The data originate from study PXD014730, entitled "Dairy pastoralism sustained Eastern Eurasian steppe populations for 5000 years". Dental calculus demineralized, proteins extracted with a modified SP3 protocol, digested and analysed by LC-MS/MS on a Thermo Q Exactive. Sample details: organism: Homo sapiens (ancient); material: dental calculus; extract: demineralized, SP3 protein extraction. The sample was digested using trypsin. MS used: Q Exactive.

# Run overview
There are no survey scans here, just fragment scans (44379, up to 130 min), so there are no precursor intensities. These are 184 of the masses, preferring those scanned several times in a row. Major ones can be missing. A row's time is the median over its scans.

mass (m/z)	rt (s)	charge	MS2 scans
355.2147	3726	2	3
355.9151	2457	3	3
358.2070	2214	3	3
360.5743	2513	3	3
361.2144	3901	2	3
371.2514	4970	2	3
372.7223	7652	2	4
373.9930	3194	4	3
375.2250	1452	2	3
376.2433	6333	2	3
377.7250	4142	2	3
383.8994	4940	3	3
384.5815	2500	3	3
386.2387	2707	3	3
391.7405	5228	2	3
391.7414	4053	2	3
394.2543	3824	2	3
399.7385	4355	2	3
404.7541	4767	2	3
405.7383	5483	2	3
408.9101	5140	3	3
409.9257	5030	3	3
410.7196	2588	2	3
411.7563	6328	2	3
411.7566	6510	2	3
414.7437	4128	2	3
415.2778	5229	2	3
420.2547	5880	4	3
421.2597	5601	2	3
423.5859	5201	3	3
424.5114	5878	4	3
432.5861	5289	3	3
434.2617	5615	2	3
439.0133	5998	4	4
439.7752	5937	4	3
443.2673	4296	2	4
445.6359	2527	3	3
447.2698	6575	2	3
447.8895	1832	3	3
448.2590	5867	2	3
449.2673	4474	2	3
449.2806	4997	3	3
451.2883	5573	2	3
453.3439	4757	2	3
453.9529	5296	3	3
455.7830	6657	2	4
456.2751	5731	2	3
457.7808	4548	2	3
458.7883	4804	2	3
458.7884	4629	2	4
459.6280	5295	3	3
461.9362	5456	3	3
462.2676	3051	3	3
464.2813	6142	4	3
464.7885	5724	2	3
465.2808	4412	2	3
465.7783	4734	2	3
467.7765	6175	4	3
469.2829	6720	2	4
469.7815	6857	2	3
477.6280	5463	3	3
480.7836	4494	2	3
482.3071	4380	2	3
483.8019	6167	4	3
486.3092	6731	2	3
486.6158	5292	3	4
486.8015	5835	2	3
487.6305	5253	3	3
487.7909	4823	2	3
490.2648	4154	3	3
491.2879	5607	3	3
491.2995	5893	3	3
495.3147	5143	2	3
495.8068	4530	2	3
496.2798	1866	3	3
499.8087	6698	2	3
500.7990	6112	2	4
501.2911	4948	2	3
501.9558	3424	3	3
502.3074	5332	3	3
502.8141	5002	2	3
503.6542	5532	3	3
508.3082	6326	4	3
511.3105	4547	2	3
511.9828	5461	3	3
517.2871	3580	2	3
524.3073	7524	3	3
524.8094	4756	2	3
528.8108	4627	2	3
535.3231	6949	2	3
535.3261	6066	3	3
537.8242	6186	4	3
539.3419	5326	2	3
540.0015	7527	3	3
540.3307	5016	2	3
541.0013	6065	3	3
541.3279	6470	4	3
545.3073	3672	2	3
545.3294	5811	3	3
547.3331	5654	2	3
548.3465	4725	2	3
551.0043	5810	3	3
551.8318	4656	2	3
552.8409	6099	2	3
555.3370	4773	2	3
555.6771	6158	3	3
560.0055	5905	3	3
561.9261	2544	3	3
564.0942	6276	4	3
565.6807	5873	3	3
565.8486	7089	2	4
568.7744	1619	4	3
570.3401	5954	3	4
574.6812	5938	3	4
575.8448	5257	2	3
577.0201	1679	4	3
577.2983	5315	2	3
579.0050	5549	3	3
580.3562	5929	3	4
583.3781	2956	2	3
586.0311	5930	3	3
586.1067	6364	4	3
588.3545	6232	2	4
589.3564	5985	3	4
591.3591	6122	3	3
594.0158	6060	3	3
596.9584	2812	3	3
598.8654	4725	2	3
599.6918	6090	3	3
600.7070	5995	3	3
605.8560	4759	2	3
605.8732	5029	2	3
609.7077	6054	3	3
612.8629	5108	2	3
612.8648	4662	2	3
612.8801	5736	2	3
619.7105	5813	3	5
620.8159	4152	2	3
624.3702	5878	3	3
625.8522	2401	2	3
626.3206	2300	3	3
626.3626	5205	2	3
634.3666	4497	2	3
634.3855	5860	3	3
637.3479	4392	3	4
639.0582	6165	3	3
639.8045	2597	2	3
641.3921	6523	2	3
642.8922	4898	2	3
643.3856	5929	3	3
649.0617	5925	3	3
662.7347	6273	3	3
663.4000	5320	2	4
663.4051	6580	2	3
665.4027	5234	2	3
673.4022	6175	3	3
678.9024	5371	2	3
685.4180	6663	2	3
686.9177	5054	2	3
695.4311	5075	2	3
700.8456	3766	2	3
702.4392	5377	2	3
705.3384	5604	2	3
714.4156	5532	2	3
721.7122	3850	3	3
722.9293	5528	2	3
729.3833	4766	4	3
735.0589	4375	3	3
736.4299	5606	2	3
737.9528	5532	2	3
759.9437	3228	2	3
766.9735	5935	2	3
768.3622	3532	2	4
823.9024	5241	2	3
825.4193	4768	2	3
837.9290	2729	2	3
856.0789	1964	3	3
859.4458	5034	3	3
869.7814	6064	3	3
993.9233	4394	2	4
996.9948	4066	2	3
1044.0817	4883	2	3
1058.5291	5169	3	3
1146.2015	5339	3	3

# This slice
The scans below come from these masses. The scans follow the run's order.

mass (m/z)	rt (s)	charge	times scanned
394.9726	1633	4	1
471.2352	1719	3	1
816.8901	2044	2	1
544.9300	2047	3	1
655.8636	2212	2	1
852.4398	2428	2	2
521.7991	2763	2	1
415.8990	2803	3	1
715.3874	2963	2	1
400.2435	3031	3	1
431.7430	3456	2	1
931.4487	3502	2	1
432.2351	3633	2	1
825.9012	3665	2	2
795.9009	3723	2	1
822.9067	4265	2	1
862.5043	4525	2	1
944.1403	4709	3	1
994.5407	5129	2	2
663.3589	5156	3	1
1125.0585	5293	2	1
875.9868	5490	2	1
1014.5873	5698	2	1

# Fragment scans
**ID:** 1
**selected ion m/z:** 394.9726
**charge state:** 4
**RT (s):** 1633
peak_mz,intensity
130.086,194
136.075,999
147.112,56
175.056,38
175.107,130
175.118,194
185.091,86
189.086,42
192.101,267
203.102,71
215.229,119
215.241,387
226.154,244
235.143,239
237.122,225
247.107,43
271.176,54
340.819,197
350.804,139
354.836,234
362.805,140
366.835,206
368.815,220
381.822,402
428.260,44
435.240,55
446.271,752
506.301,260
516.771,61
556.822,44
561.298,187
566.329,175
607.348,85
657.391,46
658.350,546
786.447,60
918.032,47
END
Plausible peptides:
1. VYTTTPKKPN(deam)SALR | 0.99
Assigned peaks: 136.075 = imm(Y); 175.107 = internal TT-CO; 175.118 = y1; 185.091 = internal TT-H2O; 203.102 = internal TT; 226.154 = internal PK; 235.143 = a2; 271.176 = y2-NH3; 428.260 = y4-H2O; 446.271 = y4; 506.301 = y9²⁺; 556.822 = y10²⁺; 561.298 = y5; 566.329 = internal PKKPN(deam); 607.348 = y11²⁺; 658.350 = y6; 786.447 = y7

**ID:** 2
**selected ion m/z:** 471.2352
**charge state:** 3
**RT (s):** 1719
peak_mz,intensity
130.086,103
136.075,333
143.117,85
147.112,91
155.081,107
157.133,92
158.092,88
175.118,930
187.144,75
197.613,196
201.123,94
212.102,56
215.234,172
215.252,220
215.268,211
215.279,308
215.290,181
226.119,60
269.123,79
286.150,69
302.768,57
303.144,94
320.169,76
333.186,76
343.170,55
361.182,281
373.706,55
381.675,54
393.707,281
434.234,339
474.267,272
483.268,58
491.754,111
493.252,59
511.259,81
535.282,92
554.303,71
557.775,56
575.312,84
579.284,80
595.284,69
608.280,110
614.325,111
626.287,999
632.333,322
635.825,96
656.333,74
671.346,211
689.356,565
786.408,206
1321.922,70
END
Plausible peptides:
1. ERGPADPGGTLADR | 0.99
Assigned peaks: 155.081 = internal GP; 158.092 = y1-NH3; 175.118 = y1; 212.102 = b4-NH3²⁺; 226.119 = internal GPA; 269.123 = b2-NH3; 286.150 = b2; 343.170 = b3; 361.182 = y3; 381.675 = b8-H2O²⁺; 393.707 = y8²⁺; 474.267 = y4; 483.268 = a5; 493.252 = b5-H2O; 511.259 = b5; 575.312 = y5; 608.280 = b6-H2O; 614.325 = y6-H2O; 626.287 = b6; 632.333 = y6; 671.346 = y7-H2O; 689.356 = y7; 786.408 = y8

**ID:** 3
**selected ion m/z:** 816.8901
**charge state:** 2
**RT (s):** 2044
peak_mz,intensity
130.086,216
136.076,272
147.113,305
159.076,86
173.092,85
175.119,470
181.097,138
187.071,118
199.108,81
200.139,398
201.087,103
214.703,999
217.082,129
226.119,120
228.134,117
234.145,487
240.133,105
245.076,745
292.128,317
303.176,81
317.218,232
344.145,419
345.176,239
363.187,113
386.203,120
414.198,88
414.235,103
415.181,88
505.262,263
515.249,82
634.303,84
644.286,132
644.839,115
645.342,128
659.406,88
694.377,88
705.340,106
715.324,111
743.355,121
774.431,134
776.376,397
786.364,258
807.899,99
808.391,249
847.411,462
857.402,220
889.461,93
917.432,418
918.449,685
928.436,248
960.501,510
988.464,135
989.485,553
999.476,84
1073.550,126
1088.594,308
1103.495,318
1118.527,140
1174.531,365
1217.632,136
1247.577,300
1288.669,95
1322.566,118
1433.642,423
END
Plausible peptides:
1. AKADEEAAAAAEAAESK | 0.99
Assigned peaks: 130.086 = y1-NH3; 147.113 = y1; 159.076 = internal AD-CO; 173.092 = internal EA-CO; 187.071 = internal AD; 200.139 = b2; 201.087 = internal EA; 217.082 = internal ES; 234.145 = y2; 245.076 = internal DE; 345.176 = y3-H2O; 363.187 = y3; 386.203 = b4; 505.262 = y5; 515.249 = b5; 634.303 = y6; 644.286 = b6; 705.340 = y7; 715.324 = b7; 776.376 = y8; 786.364 = b8; 847.411 = y9; 857.402 = b9; 918.449 = y10; 928.436 = b10; 989.485 = y11; 999.476 = b11; 1118.527 = y12; 1247.577 = y13; 1433.642 = y15

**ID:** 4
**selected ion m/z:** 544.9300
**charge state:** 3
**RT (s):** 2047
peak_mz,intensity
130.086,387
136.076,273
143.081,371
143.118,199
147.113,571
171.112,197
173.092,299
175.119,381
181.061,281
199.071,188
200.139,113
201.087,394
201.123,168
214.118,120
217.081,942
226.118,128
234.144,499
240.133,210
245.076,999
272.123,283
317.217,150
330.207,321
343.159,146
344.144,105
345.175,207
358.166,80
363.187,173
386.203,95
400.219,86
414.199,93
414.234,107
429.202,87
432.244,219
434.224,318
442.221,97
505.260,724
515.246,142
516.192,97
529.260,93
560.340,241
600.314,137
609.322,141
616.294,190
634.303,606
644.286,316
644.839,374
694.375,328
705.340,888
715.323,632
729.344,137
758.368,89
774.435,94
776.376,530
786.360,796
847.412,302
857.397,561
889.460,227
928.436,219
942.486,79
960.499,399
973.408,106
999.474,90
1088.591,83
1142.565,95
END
The same neutral mass as scan 3, in a different charge state and at about the same time. Shared peaks include scan 3's y1, y2, y3, y5, y6, y7, y8 and y9.
Plausible peptides:
1. AKADEEAAAAAEAAESK | 0.99
Assigned peaks: 130.086 = y1-NH3; 143.081 = internal AA; 147.113 = y1; 173.092 = y3-H2O²⁺; 199.071 = internal ES-H2O; 200.139 = b2; 201.087 = internal EA; 214.118 = internal AAA; 217.081 = internal ES; 234.144 = y2; 245.076 = internal DE; 272.123 = internal EAA; 343.159 = internal EAAA; 345.175 = y3-H2O; 358.166 = b7²⁺; 363.187 = y3; 386.203 = b4; 429.202 = b9²⁺; 434.224 = y4; 505.260 = y5; 515.246 = b5; 616.294 = y6-H2O; 634.303 = y6; 644.286 = b6; 705.340 = y7; 715.323 = b7; 758.368 = y8-H2O; 776.376 = y8; 786.360 = b8; 847.412 = y9; 857.397 = b9; 928.436 = b10; 999.474 = b11

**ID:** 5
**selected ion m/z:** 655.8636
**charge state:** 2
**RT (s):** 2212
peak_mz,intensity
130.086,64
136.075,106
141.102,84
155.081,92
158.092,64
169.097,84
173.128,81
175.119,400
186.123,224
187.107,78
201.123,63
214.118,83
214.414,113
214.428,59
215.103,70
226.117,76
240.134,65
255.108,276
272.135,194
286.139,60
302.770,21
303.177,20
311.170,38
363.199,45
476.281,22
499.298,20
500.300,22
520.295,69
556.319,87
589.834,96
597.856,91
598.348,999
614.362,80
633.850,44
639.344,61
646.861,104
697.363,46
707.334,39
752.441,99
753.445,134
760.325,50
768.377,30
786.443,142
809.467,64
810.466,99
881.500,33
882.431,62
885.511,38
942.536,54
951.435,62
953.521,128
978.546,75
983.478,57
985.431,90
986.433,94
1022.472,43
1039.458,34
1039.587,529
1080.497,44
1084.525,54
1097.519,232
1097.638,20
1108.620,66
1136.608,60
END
Plausible peptides:
1. DRPGVTAPLASAR | 0.99
Assigned peaks: 141.102 = internal AP-CO; 155.081 = internal PG; 158.092 = y1-NH3; 169.097 = internal AP; 173.128 = internal VT-CO; 175.119 = y1; 201.123 = internal VT; 255.108 = b2-NH3; 272.135 = b2; 499.298 = y5-H2O; 520.295 = y11²⁺; 589.834 = y12-NH3²⁺; 598.348 = y12²⁺; 614.362 = y6; 646.861 = precursor-H2O²⁺; 697.363 = b7; 786.443 = y8; 885.511 = y9; 942.536 = y10; 1039.587 = y11; 1136.608 = b12
Further peaks fit a co-eluting peptide: SGDRGETGPAGPAGPVGPVGAR (3+, m/z 654.67): 303.177 = y3; 556.319 = y6; 752.441 = y8; 760.325 = b8; 809.467 = y9; 985.431 = b11

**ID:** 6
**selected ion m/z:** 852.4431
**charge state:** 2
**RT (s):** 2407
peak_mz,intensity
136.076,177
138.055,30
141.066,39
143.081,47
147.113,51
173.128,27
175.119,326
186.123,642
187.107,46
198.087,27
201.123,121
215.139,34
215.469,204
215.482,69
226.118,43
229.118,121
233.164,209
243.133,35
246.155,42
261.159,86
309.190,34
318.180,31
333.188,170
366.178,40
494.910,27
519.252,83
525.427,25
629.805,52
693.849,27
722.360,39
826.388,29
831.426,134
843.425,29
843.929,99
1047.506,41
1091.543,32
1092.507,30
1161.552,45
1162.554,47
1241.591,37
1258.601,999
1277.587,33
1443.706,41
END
Plausible peptides:
1. FLGKPNTDQAIADSAR | 0.99
Assigned peaks: 175.119 = y1; 186.123 = internal GK; 233.164 = a2; 246.155 = y2; 261.159 = b2; 318.180 = b3; 333.188 = y3; 519.252 = y5; 629.805 = y12²⁺; 693.849 = y13²⁺; 722.360 = y14²⁺; 831.426 = y8; 843.425 = precursor-H2O²⁺; 843.929 = precursor-NH3²⁺; 1047.506 = y10; 1161.552 = y11; 1162.554 = y11 13C; 1258.601 = y12; 1443.706 = y14

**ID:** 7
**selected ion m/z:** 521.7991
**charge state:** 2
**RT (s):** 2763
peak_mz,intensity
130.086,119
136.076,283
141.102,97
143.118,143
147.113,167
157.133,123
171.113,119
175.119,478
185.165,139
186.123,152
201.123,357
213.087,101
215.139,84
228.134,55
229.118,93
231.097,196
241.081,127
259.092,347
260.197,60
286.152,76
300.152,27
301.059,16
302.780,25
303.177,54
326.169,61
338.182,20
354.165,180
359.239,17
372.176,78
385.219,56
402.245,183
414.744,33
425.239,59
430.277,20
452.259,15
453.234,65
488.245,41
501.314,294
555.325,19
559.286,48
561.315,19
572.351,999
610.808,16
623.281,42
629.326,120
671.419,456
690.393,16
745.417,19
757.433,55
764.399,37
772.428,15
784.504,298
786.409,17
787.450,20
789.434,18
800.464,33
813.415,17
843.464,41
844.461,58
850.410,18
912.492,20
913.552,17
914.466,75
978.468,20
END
Plausible peptides:
1. EELVAVVQR | 0.99
Assigned peaks: 143.118 = internal VA-CO; 171.113 = internal VA; 175.119 = y1; 228.134 = internal VQ; 231.097 = a2; 241.081 = b2-H2O; 259.092 = b2; 286.152 = y2-NH3; 303.177 = y2; 354.165 = b3-H2O; 372.176 = b3; 385.219 = y3-NH3; 402.245 = y3; 453.234 = b4-H2O; 501.314 = y4; 555.325 = y5-NH3; 572.351 = y5; 671.419 = y6; 784.504 = y7; 913.552 = y8

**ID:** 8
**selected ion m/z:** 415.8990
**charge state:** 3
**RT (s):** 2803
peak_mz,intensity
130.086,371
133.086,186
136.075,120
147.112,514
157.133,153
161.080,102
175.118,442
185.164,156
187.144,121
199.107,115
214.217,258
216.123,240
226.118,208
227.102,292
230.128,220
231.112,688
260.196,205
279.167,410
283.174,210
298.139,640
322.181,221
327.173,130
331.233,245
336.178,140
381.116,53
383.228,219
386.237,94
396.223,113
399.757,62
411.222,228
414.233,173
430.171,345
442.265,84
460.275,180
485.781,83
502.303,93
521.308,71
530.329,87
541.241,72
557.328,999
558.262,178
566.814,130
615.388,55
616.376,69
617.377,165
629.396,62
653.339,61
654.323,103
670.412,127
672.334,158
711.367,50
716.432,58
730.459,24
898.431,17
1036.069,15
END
Plausible peptides:
1. QFGDKLPEAIK | 0.99
Assigned peaks: 130.086 = y1-NH3; 147.112 = y1; 260.196 = y2; 279.167 = y5²⁺; 298.139 = internal PEA; 331.233 = y3; 336.178 = b6-H2O²⁺; 399.757 = y7²⁺; 411.222 = internal LPEA; 414.233 = internal GDKL; 430.171 = b4-H2O; 442.265 = y4-H2O; 460.275 = y4; 485.781 = y9²⁺; 557.328 = y5; 558.262 = b5-H2O; 670.412 = y6; 672.334 = b6-NH3; 898.431 = b8-NH3

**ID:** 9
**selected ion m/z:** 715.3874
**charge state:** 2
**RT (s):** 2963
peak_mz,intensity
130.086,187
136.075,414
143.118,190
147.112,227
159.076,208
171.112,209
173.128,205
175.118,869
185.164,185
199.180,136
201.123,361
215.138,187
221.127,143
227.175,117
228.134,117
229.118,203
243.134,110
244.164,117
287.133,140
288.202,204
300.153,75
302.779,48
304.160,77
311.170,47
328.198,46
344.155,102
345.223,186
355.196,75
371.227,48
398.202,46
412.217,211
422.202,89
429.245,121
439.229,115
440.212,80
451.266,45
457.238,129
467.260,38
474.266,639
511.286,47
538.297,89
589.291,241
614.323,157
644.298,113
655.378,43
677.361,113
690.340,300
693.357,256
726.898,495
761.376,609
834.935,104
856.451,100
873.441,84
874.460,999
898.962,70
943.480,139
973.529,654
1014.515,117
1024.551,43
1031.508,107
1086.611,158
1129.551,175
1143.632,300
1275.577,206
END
Plausible peptides:
1. TGQGLVLATDAVER | 0.99
Assigned peaks: 143.118 = internal GL-CO; 159.076 = b2; 171.112 = internal GL; 175.118 = y1; 201.123 = internal VE-CO; 229.118 = internal VE; 287.133 = b3; 300.153 = internal AVE; 304.160 = y2; 344.155 = b4; 429.245 = a5; 439.229 = b5-H2O; 440.212 = b5-NH3; 457.238 = b5; 474.266 = y4; 538.297 = b6-H2O; 589.291 = y5; 690.340 = y6; 761.376 = y7; 856.451 = y8-H2O; 874.460 = y8; 973.529 = y9; 1086.611 = y10; 1143.632 = y11

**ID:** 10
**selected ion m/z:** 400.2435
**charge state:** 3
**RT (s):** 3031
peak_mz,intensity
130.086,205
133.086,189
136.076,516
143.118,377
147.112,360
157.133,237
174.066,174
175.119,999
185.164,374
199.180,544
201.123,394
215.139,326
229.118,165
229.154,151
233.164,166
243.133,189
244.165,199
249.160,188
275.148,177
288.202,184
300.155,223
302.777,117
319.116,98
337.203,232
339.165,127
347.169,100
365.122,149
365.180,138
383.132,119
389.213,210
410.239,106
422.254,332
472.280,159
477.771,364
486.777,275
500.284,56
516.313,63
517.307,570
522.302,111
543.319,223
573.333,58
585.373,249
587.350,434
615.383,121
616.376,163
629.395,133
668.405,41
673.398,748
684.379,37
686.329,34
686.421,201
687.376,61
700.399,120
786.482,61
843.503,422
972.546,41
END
Plausible peptides:
1. ILEGLGVKVDR | 0.99
Assigned peaks: 175.119 = y1; 199.180 = a2; 215.139 = internal LE-CO; 243.133 = internal LE; 300.155 = internal LEG; 337.203 = y6²⁺; 389.213 = y3; 422.254 = y8²⁺; 477.771 = y9-H2O²⁺; 486.777 = y9²⁺; 500.284 = y4-NH3; 517.307 = y4; 543.319 = y10²⁺; 616.376 = y5; 673.398 = y6; 786.482 = y7; 843.503 = y8; 972.546 = y9

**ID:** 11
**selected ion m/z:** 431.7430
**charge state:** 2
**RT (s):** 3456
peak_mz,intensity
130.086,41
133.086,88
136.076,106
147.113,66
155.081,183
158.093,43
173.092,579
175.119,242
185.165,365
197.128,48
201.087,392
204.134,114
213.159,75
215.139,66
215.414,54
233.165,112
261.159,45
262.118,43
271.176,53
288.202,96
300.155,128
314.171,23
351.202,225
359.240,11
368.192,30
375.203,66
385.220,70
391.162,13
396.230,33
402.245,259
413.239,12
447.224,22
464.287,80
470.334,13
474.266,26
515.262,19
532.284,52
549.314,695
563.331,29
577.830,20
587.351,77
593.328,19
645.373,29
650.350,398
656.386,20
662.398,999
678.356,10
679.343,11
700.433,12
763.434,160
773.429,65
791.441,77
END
Plausible peptides:
1. AELFNLR | 0.98
Assigned peaks: 158.093 = y1-NH3; 173.092 = a2; 175.119 = y1; 201.087 = b2; 233.165 = internal LF-CO; 261.159 = internal LF; 262.118 = internal FN; 271.176 = y2-NH3; 288.202 = y2; 314.171 = b3; 375.203 = internal LFN; 385.220 = y3-NH3; 402.245 = y3; 532.284 = y4-NH3; 549.314 = y4; 645.373 = y5-NH3; 662.398 = y5; 773.429 = y6-H2O; 791.441 = y6

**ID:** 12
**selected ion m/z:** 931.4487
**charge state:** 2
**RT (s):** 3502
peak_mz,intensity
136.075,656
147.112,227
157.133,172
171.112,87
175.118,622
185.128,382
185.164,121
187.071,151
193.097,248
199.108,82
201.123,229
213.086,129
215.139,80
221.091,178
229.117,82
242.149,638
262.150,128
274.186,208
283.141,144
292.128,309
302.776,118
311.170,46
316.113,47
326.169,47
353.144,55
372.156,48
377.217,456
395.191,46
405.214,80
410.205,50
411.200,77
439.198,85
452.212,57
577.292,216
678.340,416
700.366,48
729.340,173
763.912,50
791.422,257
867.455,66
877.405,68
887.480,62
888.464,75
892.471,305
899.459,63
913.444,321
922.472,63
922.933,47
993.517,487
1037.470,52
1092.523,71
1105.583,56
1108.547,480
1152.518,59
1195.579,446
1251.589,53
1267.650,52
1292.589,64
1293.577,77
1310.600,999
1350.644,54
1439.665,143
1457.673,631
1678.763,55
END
Plausible peptides:
1. IAGYFDSDTTLTSSEVR | 0.99
Assigned peaks: 136.075 = imm(Y); 157.133 = a2; 175.118 = y1; 185.128 = b2; 193.097 = internal GY-CO; 201.123 = internal EV-CO; 215.139 = internal TL; 221.091 = internal GY; 229.117 = internal EV; 242.149 = b3; 274.186 = y2; 292.128 = internal AGY; 377.217 = a4; 405.214 = b4; 439.198 = internal AGYF; 577.292 = y5; 678.340 = y6; 729.340 = y13²⁺; 791.422 = y7; 892.471 = y8; 922.933 = precursor-NH3²⁺; 993.517 = y9; 1108.547 = y10; 1195.579 = y11; 1292.589 = y12-H2O; 1293.577 = y12-NH3; 1310.600 = y12; 1439.665 = y13-H2O; 1457.673 = y13

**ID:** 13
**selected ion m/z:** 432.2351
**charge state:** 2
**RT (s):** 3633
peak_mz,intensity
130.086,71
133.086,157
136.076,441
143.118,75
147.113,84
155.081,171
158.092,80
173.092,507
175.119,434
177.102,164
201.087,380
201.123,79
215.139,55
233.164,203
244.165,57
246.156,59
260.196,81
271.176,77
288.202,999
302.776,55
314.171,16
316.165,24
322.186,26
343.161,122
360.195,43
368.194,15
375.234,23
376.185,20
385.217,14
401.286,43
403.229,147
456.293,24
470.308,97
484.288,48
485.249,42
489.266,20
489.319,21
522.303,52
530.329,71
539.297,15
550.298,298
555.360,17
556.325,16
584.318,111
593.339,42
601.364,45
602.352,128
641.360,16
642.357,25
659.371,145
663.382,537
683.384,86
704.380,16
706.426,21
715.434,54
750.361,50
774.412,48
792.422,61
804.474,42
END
Relative to scan 11, this peptide measures about 0.98 Da heavier. The peaks in common include that scan's b2, b3, y1 and y2. Shifted by that mass: that scan's y3 to 403.229, y4 to 550.298, y5 to 663.382, y6 to 792.422.
Plausible peptides:
1. AELFN(deam)LR | 0.99
Assigned peaks: 158.092 = y1-NH3; 173.092 = a2; 175.119 = y1; 201.087 = b2; 271.176 = y2-NH3; 288.202 = y2; 314.171 = b3; 376.185 = internal LFN(deam); 385.217 = y3-H2O; 403.229 = y3; 550.298 = y4; 663.382 = y5; 774.412 = y6-H2O; 792.422 = y6

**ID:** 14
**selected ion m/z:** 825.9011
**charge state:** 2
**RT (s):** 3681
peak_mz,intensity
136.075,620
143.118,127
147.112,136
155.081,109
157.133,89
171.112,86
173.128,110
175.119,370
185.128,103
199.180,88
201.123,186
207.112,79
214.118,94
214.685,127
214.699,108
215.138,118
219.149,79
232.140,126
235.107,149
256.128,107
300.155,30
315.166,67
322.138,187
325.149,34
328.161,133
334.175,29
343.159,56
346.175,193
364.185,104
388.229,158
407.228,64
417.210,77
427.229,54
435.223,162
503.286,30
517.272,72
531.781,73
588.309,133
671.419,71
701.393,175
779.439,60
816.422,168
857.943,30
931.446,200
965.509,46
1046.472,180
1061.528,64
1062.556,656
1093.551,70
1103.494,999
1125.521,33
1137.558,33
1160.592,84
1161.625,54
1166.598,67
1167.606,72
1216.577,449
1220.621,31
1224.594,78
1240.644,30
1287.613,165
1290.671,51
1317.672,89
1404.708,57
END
Plausible peptides:
1. LSYALGDDDLAEGVGR | 0.99
Assigned peaks: 136.075 = imm(Y); 143.118 = internal LG-CO; 157.133 = internal AL-CO; 171.112 = internal LG; 173.128 = a2; 175.119 = y1; 185.128 = internal AL; 201.123 = b2; 207.112 = internal YA-CO; 214.118 = internal GVG; 232.140 = y2; 235.107 = internal YA; 300.155 = internal DLA; 322.138 = internal SYA; 343.159 = internal EGVG; 346.175 = b3-H2O; 364.185 = b3; 388.229 = y4; 407.228 = a4; 417.210 = b4-H2O; 435.223 = b4; 517.272 = y5; 588.309 = y6; 701.393 = y7; 816.422 = y8; 931.446 = y9; 1046.472 = y10; 1103.494 = y11; 1216.577 = y12; 1287.613 = y13

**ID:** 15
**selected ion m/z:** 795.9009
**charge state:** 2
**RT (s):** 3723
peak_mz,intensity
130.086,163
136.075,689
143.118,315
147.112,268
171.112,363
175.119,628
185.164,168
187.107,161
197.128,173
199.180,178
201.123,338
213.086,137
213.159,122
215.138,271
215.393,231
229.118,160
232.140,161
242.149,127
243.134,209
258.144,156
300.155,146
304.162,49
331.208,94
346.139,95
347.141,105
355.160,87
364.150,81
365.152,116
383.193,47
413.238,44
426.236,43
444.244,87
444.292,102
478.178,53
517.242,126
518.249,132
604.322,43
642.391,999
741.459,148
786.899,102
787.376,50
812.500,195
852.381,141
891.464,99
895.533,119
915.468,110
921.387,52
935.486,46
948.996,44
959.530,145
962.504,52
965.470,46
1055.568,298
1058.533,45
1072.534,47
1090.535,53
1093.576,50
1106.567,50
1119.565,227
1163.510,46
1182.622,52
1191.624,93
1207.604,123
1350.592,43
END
Plausible peptides:
1. GISDVC(cam)M(ox)AVPTIVGR | 0.99
Assigned peaks: 143.118 = a2; 171.112 = b2; 175.119 = y1; 232.140 = y2; 258.144 = b3; 331.208 = y3; 355.160 = b4-H2O; 444.292 = y4; 478.178 = internal VC(cam)M(ox)A; 642.391 = y6; 741.459 = y7; 786.899 = precursor-H2O²⁺; 812.500 = y8; 895.533 = y9-CH4SO; 959.530 = y9; 1055.568 = y10-CH4SO; 1119.565 = y10

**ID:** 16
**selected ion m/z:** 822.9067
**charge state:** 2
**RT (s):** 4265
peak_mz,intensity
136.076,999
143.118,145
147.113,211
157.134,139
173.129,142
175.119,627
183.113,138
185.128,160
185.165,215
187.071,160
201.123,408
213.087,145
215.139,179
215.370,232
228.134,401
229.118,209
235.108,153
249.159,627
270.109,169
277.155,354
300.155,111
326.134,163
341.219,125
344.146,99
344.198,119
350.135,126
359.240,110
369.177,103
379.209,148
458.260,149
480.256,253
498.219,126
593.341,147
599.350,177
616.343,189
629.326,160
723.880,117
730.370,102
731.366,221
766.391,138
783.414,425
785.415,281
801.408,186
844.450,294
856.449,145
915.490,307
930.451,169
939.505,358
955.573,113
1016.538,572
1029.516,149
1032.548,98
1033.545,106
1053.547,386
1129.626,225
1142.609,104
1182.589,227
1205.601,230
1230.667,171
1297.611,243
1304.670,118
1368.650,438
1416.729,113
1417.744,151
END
Plausible peptides:
1. IYADENGVW(kyn)LTGFR | 0.90
Assigned peaks: 136.076 = imm(Y); 175.119 = y1; 249.159 = a2; 277.155 = b2; 350.135 = internal YAD; 379.209 = y3; 480.256 = y4; 593.341 = y5; 766.391 = y6-NH3; 783.414 = y6; 939.505 = y8; 1053.547 = y9; 1182.589 = y10; 1297.611 = y11; 1368.650 = y12

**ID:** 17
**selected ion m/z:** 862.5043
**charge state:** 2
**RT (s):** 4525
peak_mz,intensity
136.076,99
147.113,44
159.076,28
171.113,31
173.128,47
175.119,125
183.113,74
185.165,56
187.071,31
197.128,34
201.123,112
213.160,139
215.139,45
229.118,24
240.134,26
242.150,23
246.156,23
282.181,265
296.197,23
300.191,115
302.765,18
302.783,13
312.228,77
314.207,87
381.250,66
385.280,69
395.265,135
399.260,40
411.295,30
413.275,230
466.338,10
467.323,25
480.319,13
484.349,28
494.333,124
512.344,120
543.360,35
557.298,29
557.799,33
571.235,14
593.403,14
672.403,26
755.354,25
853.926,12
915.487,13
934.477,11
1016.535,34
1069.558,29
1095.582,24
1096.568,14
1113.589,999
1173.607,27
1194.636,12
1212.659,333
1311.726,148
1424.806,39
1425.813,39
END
Plausible peptides:
1. VTVLVVPTNEELAIAR | 0.99
Assigned peaks: 173.128 = a2; 175.119 = y1; 183.113 = b2-H2O; 185.165 = internal VL-CO; 197.128 = internal VP; 201.123 = b2; 213.160 = internal VL; 246.156 = y2; 282.181 = b3-H2O; 296.197 = internal VVP; 300.191 = b3; 312.228 = internal VLV; 314.207 = internal TVL; 385.280 = a4; 395.265 = b4-H2O; 411.295 = internal VLVV; 413.275 = b4; 484.349 = a5; 494.333 = b5-H2O; 512.344 = b5; 543.360 = y5; 557.298 = y10²⁺; 557.799 = y10²⁺ 13C; 571.235 = internal PTNEE; 593.403 = b6-H2O; 672.403 = y6; 915.487 = y8; 1016.535 = y9; 1095.582 = y10-H2O; 1096.568 = y10-NH3; 1113.589 = y10; 1194.636 = y11-H2O; 1212.659 = y11; 1311.726 = y12; 1424.806 = y13; 1425.813 = y13 13C

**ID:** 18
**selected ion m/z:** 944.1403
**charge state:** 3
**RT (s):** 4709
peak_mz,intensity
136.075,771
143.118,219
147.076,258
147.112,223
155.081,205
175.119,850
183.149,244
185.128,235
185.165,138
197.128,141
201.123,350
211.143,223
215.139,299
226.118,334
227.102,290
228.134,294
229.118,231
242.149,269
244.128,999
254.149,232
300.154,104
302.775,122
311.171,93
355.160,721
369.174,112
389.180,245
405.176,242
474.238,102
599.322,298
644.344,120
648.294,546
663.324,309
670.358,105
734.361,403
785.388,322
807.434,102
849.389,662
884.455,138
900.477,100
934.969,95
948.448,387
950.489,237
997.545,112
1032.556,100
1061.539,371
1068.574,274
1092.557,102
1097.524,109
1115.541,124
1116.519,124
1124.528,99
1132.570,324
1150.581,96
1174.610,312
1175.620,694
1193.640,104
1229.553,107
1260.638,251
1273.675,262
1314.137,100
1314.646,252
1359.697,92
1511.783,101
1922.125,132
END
Plausible peptides:
1. IVC(cam)TLGPATDSPEQVQALVDAGM(ox)NVAR selected as M+2 | 0.90
Assigned peaks: 175.119 = y1; 185.165 = a2; 226.118 = internal GPA; 355.160 = internal PEQ; 474.238 = b4; 599.322 = y6-CH4SO; 644.344 = b6; 663.324 = y6; 670.358 = y7-CH4SO; 734.361 = y7; 785.388 = y8-CH4SO; 849.389 = y8; 884.455 = y9-CH4SO; 948.448 = y9; 997.545 = y10-CH4SO; 1061.539 = y10; 1068.574 = y11-CH4SO; 1097.524 = b11-H2O; 1115.541 = b11; 1132.570 = y11; 1260.638 = y12; 1359.697 = y13

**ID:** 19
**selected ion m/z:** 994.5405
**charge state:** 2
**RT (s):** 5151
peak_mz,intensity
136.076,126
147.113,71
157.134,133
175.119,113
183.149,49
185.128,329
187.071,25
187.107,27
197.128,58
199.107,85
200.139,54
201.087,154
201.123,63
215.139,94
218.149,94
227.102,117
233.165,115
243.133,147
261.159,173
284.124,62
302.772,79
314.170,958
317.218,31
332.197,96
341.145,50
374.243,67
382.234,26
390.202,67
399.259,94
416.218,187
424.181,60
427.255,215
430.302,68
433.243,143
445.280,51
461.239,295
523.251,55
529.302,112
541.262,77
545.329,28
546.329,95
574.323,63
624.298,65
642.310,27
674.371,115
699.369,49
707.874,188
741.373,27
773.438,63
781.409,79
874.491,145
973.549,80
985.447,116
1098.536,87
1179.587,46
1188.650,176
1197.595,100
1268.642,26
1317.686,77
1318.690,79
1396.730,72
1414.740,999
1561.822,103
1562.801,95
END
Plausible peptides:
1. IAELFPEGGTVTVEDLVAK | 0.90
Assigned peaks: 147.113 = y1; 157.134 = a2; 185.128 = b2; 187.071 = internal EG; 199.107 = internal PE-CO; 200.139 = y2-H2O; 201.087 = internal AE; 201.123 = y2-NH3; 215.139 = internal EL-CO; 218.149 = y2; 227.102 = internal PE; 233.165 = internal LF-CO; 243.133 = internal EL; 261.159 = internal LF; 284.124 = internal PEG; 314.170 = b3; 317.218 = y3; 341.145 = internal PEGG; 390.202 = internal ELF; 399.259 = a4; 427.255 = b4; 430.302 = y4; 461.239 = internal AELF; 541.262 = internal PEGGTV; 545.329 = y5; 546.329 = a5; 574.323 = b5; 674.371 = y6; 707.874 = y14²⁺; 773.438 = y7; 781.409 = y15²⁺; 874.491 = y8; 973.549 = y9; 1188.650 = y12; 1317.686 = y13; 1318.690 = y13 13C; 1396.730 = y14-H2O; 1414.740 = y14; 1561.822 = y15

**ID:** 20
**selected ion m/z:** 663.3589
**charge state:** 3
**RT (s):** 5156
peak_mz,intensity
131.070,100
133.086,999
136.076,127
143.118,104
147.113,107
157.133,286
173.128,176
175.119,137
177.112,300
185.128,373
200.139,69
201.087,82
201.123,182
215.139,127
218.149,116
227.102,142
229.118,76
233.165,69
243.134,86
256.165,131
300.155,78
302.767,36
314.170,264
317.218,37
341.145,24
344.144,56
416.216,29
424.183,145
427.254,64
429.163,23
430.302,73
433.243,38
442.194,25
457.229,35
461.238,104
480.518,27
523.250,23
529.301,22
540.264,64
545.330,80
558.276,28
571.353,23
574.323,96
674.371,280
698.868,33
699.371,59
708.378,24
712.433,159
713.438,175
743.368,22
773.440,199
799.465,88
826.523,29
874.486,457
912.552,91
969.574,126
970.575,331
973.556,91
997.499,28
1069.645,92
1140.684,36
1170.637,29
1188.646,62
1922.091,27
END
Same neutral mass as scan 19, at another charge and at about the same time. The peaks in common include scan 19's y3, y4, y5, y6, y7, y8, y9 and y12.
Plausible peptides:
1. IAELFPEGGTVTVEDLVAK | 0.99
Assigned peaks: 147.113 = y1; 157.133 = a2; 185.128 = b2; 200.139 = y2-H2O; 201.123 = y2-NH3; 218.149 = y2; 314.170 = b3; 317.218 = y3; 341.145 = internal PEGG; 344.144 = internal VED; 427.254 = b4; 430.302 = y4; 442.194 = internal PEGGT; 457.229 = internal VEDL; 461.238 = internal AELF; 545.330 = y5; 574.323 = b5; 674.371 = y6; 698.868 = y14-H2O²⁺; 773.440 = y7; 874.486 = y8; 973.556 = y9; 997.499 = b10-H2O; 1170.637 = y12-H2O; 1188.646 = y12

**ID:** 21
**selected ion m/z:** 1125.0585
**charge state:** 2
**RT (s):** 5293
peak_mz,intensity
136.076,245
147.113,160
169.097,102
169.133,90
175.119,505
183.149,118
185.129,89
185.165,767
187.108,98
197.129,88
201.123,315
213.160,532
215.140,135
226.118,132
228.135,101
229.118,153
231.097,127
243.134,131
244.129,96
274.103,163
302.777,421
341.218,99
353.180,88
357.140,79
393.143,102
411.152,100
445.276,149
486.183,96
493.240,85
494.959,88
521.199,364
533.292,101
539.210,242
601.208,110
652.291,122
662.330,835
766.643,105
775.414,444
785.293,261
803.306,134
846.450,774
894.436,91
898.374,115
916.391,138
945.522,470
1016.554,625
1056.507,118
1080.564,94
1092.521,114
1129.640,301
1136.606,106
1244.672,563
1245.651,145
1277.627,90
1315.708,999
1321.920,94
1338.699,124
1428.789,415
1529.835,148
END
Plausible peptides:
1. SGETEDTTIADLAVALNCGQIK | 0.99
Assigned peaks: 147.113 = y1; 185.129 = internal IA; 197.129 = internal TI-H2O; 201.123 = internal DL-CO; 215.140 = internal TI; 228.135 = internal LN; 229.118 = internal DL; 231.097 = internal ET; 274.103 = b3; 357.140 = b4-H2O; 445.276 = y4; 486.183 = b5-H2O; 601.208 = b6-H2O; 662.330 = y6; 775.414 = y7; 803.306 = b8-H2O; 846.450 = y8; 916.391 = b9-H2O; 945.522 = y9; 1016.554 = y10; 1129.640 = y11; 1244.672 = y12; 1315.708 = y13; 1428.789 = y14; 1529.835 = y15

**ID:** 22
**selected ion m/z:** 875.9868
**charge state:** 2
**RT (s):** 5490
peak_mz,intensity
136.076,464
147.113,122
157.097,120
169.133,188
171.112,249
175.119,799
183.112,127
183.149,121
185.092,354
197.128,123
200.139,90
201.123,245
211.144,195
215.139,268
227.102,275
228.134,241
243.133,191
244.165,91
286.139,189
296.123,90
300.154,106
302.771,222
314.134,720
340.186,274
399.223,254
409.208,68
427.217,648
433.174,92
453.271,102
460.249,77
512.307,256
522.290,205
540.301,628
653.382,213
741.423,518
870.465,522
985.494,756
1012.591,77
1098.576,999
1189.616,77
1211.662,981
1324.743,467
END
Plausible peptides:
1. SPELLILDEPLAGIDR | 0.99
Assigned peaks: 157.097 = a2; 171.112 = internal GI; 175.119 = y1; 183.149 = internal PL-CO; 185.092 = b2; 211.144 = internal PL; 215.139 = internal EL-CO; 227.102 = internal PE; 243.133 = internal EL; 286.139 = a3; 296.123 = b3-H2O; 314.134 = b3; 340.186 = internal PEL; 399.223 = a4; 409.208 = b4-H2O; 427.217 = b4; 453.271 = internal PELL; 460.249 = y4; 512.307 = a5; 522.290 = b5-H2O; 540.301 = b5; 653.382 = b6; 741.423 = y7; 870.465 = y8; 985.494 = y9; 1098.576 = y10; 1211.662 = y11; 1324.743 = y12

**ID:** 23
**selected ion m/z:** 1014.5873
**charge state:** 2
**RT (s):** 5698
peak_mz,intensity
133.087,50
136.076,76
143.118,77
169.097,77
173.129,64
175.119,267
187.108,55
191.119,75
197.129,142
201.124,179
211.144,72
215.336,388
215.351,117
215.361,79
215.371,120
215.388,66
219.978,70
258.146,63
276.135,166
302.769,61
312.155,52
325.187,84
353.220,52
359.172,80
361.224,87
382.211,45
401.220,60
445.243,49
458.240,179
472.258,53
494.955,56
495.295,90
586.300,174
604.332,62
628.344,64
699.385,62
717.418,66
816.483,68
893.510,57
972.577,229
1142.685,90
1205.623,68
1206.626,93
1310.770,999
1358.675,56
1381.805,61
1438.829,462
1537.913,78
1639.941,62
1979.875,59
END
Plausible peptides:
1. AFGITVGGPAAIGVVLADTAVK selected as M+1 | 0.90
Assigned peaks: 191.119 = a2; 258.146 = internal TVG; 276.135 = b3; 353.220 = internal PAAI; 472.258 = b5-H2O; 604.332 = y6; 628.344 = b7-H2O; 717.418 = y7; 816.483 = y8; 972.577 = y10; 1310.770 = b15; 1381.805 = y15; 1438.829 = y16; 1537.913 = y17

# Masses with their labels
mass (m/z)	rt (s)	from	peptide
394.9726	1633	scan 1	VYTTTPKKPN(deam)SALR
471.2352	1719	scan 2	ERGPADPGGTLADR
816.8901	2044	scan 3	AKADEEAAAAAEAAESK
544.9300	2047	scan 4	AKADEEAAAAAEAAESK
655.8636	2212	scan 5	DRPGVTAPLASAR
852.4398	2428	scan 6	FLGKPNTDQAIADSAR
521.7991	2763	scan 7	EELVAVVQR
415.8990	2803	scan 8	QFGDKLPEAIK
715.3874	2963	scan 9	TGQGLVLATDAVER
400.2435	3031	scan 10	ILEGLGVKVDR
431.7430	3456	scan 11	AELFNLR
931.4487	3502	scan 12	IAGYFDSDTTLTSSEVR
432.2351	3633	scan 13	AELFN(deam)LR
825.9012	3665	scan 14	LSYALGDDDLAEGVGR
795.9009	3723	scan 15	GISDVC(cam)M(ox)AVPTIVGR
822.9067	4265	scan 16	IYADENGVW(kyn)LTGFR
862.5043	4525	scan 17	VTVLVVPTNEELAIAR
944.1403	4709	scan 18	IVC(cam)TLGPATDSPEQVQALVDAGM(ox)NVAR selected as M+2
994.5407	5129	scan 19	IAELFPEGGTVTVEDLVAK
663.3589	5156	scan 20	IAELFPEGGTVTVEDLVAK
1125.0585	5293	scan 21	SGETEDTTIADLAVALNCGQIK
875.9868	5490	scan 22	SPELLILDEPLAGIDR
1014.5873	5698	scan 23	AFGITVGGPAAIGVVLADTAVK selected as M+1